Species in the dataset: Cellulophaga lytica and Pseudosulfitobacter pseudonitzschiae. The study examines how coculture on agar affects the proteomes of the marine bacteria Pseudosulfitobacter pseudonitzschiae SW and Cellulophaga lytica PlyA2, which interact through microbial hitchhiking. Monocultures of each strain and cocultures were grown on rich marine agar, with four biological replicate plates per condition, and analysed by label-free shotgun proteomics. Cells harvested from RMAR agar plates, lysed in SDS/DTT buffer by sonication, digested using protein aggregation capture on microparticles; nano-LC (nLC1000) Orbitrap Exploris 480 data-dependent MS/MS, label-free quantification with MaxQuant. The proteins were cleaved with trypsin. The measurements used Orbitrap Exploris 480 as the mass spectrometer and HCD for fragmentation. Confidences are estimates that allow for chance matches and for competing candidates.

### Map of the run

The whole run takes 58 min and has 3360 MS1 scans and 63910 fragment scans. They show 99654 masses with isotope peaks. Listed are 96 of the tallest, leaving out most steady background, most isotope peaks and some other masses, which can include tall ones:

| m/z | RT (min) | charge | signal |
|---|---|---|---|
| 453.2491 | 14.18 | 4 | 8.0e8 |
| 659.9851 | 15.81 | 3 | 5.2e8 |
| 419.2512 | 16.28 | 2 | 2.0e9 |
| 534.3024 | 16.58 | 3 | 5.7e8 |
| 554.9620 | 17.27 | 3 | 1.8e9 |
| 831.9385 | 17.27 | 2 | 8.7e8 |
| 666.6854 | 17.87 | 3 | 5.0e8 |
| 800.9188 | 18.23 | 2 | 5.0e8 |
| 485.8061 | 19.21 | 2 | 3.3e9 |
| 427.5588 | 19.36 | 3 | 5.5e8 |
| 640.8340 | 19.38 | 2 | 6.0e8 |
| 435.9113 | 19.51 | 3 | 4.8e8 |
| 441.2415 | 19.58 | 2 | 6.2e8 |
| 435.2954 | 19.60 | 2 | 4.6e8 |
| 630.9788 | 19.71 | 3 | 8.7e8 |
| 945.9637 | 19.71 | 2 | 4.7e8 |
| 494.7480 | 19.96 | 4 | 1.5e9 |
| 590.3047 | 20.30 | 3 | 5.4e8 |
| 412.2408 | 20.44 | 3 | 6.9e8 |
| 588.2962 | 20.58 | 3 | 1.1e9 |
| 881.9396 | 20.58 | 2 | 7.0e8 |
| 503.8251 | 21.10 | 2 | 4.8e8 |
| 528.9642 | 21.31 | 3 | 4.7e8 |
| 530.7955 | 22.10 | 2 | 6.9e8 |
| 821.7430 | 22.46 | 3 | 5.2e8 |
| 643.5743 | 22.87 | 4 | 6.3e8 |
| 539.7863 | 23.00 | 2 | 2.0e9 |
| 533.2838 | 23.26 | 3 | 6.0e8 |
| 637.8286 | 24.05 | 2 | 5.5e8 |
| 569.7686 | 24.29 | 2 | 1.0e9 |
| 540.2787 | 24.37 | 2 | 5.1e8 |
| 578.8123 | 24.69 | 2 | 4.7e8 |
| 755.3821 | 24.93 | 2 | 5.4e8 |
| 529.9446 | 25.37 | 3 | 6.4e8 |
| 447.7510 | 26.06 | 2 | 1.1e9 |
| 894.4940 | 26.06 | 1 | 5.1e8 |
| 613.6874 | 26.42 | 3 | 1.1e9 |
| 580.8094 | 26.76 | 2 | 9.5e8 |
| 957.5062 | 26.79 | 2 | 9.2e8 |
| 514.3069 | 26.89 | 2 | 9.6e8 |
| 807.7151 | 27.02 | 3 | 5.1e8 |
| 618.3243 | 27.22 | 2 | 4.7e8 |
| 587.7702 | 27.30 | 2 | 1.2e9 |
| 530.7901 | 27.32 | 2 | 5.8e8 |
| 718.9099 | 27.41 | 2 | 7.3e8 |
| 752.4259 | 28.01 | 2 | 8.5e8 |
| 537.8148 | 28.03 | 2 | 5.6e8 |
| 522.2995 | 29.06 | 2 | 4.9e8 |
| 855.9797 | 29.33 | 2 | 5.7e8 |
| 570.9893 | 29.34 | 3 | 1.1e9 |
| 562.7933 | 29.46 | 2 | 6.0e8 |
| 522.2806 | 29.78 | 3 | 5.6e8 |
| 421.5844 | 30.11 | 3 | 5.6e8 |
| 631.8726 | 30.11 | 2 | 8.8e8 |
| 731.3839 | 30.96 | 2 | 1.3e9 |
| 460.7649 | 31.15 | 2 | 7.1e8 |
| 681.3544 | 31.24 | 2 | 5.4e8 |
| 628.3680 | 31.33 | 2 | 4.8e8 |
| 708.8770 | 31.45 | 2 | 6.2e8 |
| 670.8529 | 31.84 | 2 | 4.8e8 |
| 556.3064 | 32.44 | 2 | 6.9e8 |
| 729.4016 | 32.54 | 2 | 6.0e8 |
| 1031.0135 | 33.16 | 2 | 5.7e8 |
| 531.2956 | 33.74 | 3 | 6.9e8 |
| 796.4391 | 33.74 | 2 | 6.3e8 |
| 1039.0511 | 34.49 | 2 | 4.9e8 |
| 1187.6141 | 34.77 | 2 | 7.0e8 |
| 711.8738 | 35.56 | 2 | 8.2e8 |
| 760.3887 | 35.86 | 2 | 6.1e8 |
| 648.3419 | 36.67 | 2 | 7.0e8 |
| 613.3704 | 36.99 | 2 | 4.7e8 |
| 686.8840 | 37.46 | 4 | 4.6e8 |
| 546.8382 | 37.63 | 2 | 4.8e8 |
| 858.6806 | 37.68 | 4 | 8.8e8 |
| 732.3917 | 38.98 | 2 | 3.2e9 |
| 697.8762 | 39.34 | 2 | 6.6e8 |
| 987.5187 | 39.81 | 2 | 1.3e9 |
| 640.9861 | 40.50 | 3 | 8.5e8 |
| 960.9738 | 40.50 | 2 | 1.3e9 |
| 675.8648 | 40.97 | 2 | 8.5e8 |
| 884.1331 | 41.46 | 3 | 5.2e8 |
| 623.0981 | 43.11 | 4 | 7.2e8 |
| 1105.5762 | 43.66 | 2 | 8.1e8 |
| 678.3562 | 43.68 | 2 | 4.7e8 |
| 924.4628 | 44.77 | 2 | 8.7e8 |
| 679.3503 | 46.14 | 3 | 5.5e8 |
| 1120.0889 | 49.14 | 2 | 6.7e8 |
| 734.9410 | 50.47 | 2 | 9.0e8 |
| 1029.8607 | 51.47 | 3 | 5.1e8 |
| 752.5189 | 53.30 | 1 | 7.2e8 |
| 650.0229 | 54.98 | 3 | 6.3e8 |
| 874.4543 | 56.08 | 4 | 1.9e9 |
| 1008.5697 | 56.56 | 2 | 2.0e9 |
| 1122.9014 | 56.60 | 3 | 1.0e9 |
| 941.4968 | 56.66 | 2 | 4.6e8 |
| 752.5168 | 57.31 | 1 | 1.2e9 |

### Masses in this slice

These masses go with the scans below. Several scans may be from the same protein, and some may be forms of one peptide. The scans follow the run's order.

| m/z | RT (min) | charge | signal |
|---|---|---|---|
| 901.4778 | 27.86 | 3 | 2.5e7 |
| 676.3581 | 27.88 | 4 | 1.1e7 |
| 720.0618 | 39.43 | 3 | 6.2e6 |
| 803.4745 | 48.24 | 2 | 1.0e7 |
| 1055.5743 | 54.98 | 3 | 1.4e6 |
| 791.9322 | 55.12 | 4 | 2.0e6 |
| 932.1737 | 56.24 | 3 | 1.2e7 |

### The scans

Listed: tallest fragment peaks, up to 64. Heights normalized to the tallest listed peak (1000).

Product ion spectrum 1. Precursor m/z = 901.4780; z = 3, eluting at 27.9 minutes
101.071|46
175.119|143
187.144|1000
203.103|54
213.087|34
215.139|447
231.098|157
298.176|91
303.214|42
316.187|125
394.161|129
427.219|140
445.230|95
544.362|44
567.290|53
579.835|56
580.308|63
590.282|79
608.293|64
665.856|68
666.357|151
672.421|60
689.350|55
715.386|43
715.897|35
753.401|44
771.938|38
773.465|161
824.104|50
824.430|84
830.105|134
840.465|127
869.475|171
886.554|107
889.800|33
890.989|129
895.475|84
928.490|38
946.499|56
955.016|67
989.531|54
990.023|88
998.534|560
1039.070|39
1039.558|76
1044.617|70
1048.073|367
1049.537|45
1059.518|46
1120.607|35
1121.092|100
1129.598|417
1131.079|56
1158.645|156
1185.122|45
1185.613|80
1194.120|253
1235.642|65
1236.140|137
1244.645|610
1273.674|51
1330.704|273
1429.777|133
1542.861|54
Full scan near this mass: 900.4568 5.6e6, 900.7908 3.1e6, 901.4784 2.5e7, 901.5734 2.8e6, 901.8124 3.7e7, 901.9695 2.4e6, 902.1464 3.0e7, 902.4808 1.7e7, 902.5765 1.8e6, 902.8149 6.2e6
Peak assignments:
175.119	y1+
303.214	y2+
544.362	y4+
672.421	y5+
773.465	y6+
886.554	y7+
1044.617	y9+
579.835	y10++
1330.704	y12+
665.856	y12++
1429.777	y13+
715.386	y13++
1542.861	y14+
771.938	y14++
840.465	y15++
890.989	y16++
955.016	y17++
998.534	y18++
1048.073	y19++
1129.598	y20++
1194.120	y21++
1244.645	y22++
215.139	b2+
316.187	b3+
445.230	b4+
608.293	b5+
946.499	y17-NH3++
989.531	y18-H2O++
990.023	y18-NH3++
1039.070	y19-H2O++
1039.558	y19-NH3++
1121.092	y20-NH3++
1185.122	y21-H2O++
1185.613	y21-NH3++
1235.642	y22-H2O++
1236.140	y22-NH3++
298.176	b3-H2O+
427.219	b4-H2O+
590.282	b5-H2O+
689.350	b6-H2O+
187.144	a2+
895.475	precursor-H2O+++
203.103	int. TE-CO
213.087	int. TE-H2O
231.098	int. TE
394.161	int. TEY
101.071	imm Q
Proposed peptides:
1. TLTEYVSQTHLVGDNGTLTQQIKR (99%)

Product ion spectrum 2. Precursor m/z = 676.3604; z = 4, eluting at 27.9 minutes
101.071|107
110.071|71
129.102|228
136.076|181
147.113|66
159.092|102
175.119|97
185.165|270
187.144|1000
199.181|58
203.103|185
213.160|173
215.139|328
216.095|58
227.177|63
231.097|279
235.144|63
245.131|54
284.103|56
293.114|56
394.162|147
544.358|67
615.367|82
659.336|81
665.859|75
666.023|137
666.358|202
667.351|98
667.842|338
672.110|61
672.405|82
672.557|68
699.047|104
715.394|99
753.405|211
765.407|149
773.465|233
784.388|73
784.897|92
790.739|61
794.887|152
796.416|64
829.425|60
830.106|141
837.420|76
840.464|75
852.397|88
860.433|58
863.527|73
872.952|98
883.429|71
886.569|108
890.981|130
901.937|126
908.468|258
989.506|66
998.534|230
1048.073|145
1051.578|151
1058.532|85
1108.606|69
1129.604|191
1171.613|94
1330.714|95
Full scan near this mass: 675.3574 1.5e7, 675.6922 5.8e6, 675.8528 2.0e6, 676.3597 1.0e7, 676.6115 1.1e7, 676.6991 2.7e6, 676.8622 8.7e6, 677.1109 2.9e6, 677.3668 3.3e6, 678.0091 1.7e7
Same neutral mass as scan 1, in a different charge state and at about the same time. Shared peaks include scan 1's y12+, y12++, y13++, y15++, y16++, y18++, y19++ and y20++.
Peak assignments:
175.119	y1+
544.358	y4+
773.465	y6+
1330.714	y12+
665.859	y12++
715.394	y13++
840.464	y15++
890.981	y16++
998.534	y18++
666.023	y18+++
1048.073	y19++
699.047	y19+++
1129.604	y20++
753.405	y20+++
796.416	y21+++
830.106	y22+++
215.139	b2+
187.144	a2+
672.110	precursor-NH3++++
185.165	int. LV-CO
203.103	int. TE-CO
213.160	int. LV
231.097	int. TE
293.114	int. EY
394.162	int. TEY
101.071	imm Q
110.071	imm H
136.076	imm Y
666.358	y18+++ M+1
Proposed peptides:
1. TLTEYVSQTHLVGDNGTLTQQIKR (99%)

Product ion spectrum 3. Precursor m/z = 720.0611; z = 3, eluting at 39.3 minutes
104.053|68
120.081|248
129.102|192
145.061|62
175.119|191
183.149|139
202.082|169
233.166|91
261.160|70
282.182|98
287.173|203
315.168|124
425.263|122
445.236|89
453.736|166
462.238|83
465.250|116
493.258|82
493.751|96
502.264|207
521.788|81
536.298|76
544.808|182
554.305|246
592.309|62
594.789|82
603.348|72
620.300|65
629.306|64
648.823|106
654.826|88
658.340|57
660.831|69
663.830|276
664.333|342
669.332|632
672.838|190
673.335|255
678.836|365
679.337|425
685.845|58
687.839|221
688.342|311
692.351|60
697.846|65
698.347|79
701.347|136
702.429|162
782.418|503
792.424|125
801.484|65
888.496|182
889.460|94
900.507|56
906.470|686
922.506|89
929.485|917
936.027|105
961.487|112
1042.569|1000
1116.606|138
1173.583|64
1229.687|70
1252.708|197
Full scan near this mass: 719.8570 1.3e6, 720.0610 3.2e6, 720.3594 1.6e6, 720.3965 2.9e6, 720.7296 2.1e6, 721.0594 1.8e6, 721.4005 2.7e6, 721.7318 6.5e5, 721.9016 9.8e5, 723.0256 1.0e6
Peak assignments:
175.119	y1+
425.263	y3+
554.305	y4+
669.332	y5+
782.418	y6+
929.485	y7+
465.250	y7++
1042.569	y8+
521.788	y8++
1252.708	y10+
922.506	y15++
145.061	b2+
202.082	b3+
315.168	b4+
462.238	b5+
664.333	b7+
792.424	b8+
906.470	b9+
453.736	b9++
502.264	b10++
1116.606	b11+
1229.687	b12+
536.298	y4-H2O+
493.258	b10-H2O++
493.751	b10-NH3++
287.173	a4+
233.166	int. LF-CO
261.160	int. LF
120.081	imm F
Proposed peptides:
1. SGGLFTTKNPILFIDEIHR (99%)

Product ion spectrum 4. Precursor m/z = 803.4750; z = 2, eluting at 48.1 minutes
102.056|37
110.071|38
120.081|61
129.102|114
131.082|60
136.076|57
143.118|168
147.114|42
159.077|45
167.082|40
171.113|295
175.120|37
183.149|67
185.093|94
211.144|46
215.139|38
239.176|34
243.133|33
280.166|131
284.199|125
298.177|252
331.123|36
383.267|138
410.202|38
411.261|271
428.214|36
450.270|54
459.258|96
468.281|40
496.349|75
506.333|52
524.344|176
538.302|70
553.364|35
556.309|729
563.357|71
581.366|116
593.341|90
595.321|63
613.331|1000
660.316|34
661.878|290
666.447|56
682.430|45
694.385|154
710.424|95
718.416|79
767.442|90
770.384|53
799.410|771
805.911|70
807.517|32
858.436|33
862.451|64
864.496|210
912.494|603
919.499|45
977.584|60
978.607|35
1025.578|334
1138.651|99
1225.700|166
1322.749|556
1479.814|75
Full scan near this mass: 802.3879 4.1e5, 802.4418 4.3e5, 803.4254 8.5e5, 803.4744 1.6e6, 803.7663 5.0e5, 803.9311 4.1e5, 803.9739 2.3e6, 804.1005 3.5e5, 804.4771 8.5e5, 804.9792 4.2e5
Peak assignments:
147.114	y1+
459.258	y5+
556.309	y6+
613.331	y7+
799.410	y8+
912.494	y9+
1025.578	y10+
1225.700	y12+
1322.749	y13+
661.878	y13++
718.416	y14++
171.113	b2+
284.199	b3+
468.281	b5+
581.366	b6+
129.102	y1-H2O+
538.302	y6-H2O+
595.321	y7-H2O+
450.270	b5-H2O+
563.357	b6-H2O+
143.118	a2+
167.082	int. PS-H2O
183.149	int. LP-CO
185.093	int. PS
211.144	int. LP
280.166	int. LPS-H2O
298.177	int. LPS
410.202	int. PPGTG
411.261	int. ILPS
524.344	int. PSLIL
710.424	int. PSLILW
Proposed peptides:
1. GILPSLILWGPPGTGK (99%)
Another precursor seems to contribute: SAGDLELDKPLYELGITGIFTR/3 at m/z 803.43, with b2+ 159.077, y1+ 175.120, b4+ 331.123, y5+ 593.341, y6+ 694.385, y8+ 864.496, y9+ 977.584, y13+ 1479.814

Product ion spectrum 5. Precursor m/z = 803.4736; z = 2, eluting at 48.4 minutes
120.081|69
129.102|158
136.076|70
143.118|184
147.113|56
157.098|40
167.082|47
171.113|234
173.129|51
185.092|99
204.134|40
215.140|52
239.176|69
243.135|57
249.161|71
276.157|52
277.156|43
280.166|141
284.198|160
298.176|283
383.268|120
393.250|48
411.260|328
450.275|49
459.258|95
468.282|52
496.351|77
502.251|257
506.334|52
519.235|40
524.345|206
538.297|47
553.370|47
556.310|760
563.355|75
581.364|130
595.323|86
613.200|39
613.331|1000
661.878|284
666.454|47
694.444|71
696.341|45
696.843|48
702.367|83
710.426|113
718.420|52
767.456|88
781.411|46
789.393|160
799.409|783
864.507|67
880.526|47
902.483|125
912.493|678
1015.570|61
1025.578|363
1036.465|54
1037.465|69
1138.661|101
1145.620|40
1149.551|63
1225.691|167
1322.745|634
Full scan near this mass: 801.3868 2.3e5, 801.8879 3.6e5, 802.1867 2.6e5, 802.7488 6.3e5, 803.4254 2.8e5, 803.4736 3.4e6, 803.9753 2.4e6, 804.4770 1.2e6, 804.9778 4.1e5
Same precursor as scan 4 and at about the same time. Recurring here: scan 4's y7+, y8+, y9+, y10+, y12+, y13+, y13++ and y14++.
Peak assignments:
147.113	y1+
204.134	y2+
459.258	y5+
556.310	y6+
613.331	y7+
799.409	y8+
912.493	y9+
1025.578	y10+
1138.661	y11+
1225.691	y12+
1322.745	y13+
661.878	y13++
718.420	y14++
171.113	b2+
284.198	b3+
468.282	b5+
581.364	b6+
694.444	b7+
129.102	y1-H2O+
538.297	y6-H2O+
595.323	y7-H2O+
450.275	b5-H2O+
563.355	b6-H2O+
143.118	a2+
553.370	a6+
666.454	a7+
157.098	int. PS-CO
167.082	int. PS-H2O
185.092	int. PS
280.166	int. LPS-H2O
298.176	int. LPS
411.260	int. ILPS
524.345	int. PSLIL
710.426	int. PSLILW
Proposed peptides:
1. GILPSLILWGPPGTGK (99%)

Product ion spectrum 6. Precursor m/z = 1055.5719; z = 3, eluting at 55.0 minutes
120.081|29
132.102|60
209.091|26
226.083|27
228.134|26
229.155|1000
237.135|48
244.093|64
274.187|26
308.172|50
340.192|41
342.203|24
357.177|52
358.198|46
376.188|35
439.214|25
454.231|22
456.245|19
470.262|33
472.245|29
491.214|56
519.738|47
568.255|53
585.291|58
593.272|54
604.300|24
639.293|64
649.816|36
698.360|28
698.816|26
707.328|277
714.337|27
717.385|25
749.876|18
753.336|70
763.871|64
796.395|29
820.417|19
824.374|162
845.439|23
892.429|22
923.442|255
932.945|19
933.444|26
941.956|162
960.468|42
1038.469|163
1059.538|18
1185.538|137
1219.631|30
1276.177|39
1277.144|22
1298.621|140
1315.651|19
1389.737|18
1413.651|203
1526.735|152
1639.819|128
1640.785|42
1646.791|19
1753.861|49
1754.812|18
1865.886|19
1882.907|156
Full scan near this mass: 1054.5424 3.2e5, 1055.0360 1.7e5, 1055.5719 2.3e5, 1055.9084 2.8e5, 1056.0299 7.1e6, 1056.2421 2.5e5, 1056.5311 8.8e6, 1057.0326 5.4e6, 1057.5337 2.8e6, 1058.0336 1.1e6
Peak assignments:
274.187	y2+
1219.631	y22++
1276.177	y23++
1389.737	y25++
120.081	imm F
Proposed peptides:
1. TTLANIIANEIDRPFYTLSAISSGVKDVR (60%)

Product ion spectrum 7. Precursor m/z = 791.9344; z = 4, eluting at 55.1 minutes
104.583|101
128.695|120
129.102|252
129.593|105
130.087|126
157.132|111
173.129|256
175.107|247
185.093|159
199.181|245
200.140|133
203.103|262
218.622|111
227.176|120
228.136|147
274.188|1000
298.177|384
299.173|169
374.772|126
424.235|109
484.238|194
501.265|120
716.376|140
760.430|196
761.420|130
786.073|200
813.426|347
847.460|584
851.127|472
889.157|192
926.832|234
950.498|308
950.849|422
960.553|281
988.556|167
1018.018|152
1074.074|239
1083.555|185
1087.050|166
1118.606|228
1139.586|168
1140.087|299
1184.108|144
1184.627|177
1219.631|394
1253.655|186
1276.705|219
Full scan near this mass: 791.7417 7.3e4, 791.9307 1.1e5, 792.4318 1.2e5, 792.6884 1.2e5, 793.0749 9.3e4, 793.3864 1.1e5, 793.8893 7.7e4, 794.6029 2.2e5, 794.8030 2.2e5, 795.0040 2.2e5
Peak assignments:
274.188	y2+
760.430	y7+
847.460	y8+
424.235	y8++
960.553	y9+
1118.606	y11+
1184.108	y21++
1219.631	y22++
813.426	y22+++
851.127	y23+++
926.832	y25+++
950.498	y26+++
203.103	b2+
501.265	b5+
185.093	b2-H2O+
298.177	b3-H2O+
484.238	b5-NH3+
175.107	a2+
199.181	int. II-CO
200.140	int. NI-CO
227.176	int. II
228.136	int. NI
299.173	int. LAN
Proposed peptides:
1. TTLANIIANEIDRPFYTLSAISSGVKDVR (90%)

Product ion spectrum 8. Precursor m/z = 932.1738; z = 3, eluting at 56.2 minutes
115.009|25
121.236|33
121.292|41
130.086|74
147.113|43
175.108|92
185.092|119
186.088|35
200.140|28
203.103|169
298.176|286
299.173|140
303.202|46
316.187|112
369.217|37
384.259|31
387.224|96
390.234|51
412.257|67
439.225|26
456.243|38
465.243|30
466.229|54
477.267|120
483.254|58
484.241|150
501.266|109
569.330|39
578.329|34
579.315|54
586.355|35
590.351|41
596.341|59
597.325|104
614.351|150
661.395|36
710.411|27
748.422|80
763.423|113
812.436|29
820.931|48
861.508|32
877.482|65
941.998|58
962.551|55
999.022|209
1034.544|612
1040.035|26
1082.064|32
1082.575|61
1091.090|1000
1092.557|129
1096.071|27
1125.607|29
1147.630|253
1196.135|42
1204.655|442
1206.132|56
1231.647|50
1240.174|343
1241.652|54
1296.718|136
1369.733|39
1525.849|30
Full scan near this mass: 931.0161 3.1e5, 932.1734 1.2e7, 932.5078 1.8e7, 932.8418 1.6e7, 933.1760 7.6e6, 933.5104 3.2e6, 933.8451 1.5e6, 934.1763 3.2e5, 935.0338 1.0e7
Against scan 7, this peptide measures about 370.21 Da lighter. The peaks in common include scan 7's b2+ and b5+. Shifted by that mass, divided by the ion's charge: scan 7's y9+ to 590.351 (y6+ here), y21++ to 999.022 (y18++ here), y22++ to 1034.544 (y19++ here).
Peak assignments:
147.113	y1+
303.202	y3+
390.234	y4+
477.267	y5+
590.351	y6+
661.395	y7+
748.422	y8+
861.508	y9+
962.551	y10+
1125.607	y11+
1369.733	y13+
1525.849	y14+
763.423	y14++
820.931	y15++
877.482	y16++
941.998	y17++
999.022	y18++
1034.544	y19++
1091.090	y20++
1147.630	y21++
1204.655	y22++
1240.174	y23++
1296.718	y24++
203.103	b2+
316.187	b3+
387.224	b4+
501.266	b5+
614.351	b6+
130.086	y1-NH3+
812.436	y15-NH3++
1082.064	y20-H2O++
1082.575	y20-NH3++
1196.135	y22-NH3++
1231.647	y23-NH3++
185.092	b2-H2O+
298.176	b3-H2O+
369.217	b4-H2O+
483.254	b5-H2O+
484.241	b5-NH3+
596.341	b6-H2O+
597.325	b6-NH3+
710.411	b7-NH3+
175.108	a2+
586.355	a6+
186.088	int. AN
299.173	int. LAN
412.257	int. LANI
Proposed peptides:
1. TTLANIIANEIDRPFYTLSAISSGVK (99%)

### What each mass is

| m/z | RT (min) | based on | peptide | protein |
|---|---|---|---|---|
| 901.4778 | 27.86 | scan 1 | TLTEYVSQTHLVGDNGTLTQQIKR | Replication-associated recombination protein A (F0REX8) |
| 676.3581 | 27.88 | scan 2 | TLTEYVSQTHLVGDNGTLTQQIKR | Replication-associated recombination protein A (F0REX8) |
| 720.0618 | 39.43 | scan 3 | SGGLFTTKNPILFIDEIHR | Replication-associated recombination protein A (F0REX8) |
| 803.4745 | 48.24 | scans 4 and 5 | GILPSLILWGPPGTGK | Replication-associated recombination protein A (F0REX8) |
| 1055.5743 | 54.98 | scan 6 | TTLANIIANEIDRPFYTLSAISSGVKDVR (uncertain) | Replication-associated recombination protein A (F0REX8), if the peptide is right |
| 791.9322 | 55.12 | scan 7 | TTLANIIANEIDRPFYTLSAISSGVKDVR | Replication-associated recombination protein A (F0REX8) |
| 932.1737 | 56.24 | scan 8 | TTLANIIANEIDRPFYTLSAISSGVK | Replication-associated recombination protein A (F0REX8) |

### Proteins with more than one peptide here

- Scans 1, 2, 3, 4, 5, 7 and 8: 5 peptides of Replication-associated recombination protein A (Celly_2132, F0REX8). These scans cover residues 13-81 and 90-108 of its 425 residues. Scan 6 may belong here too.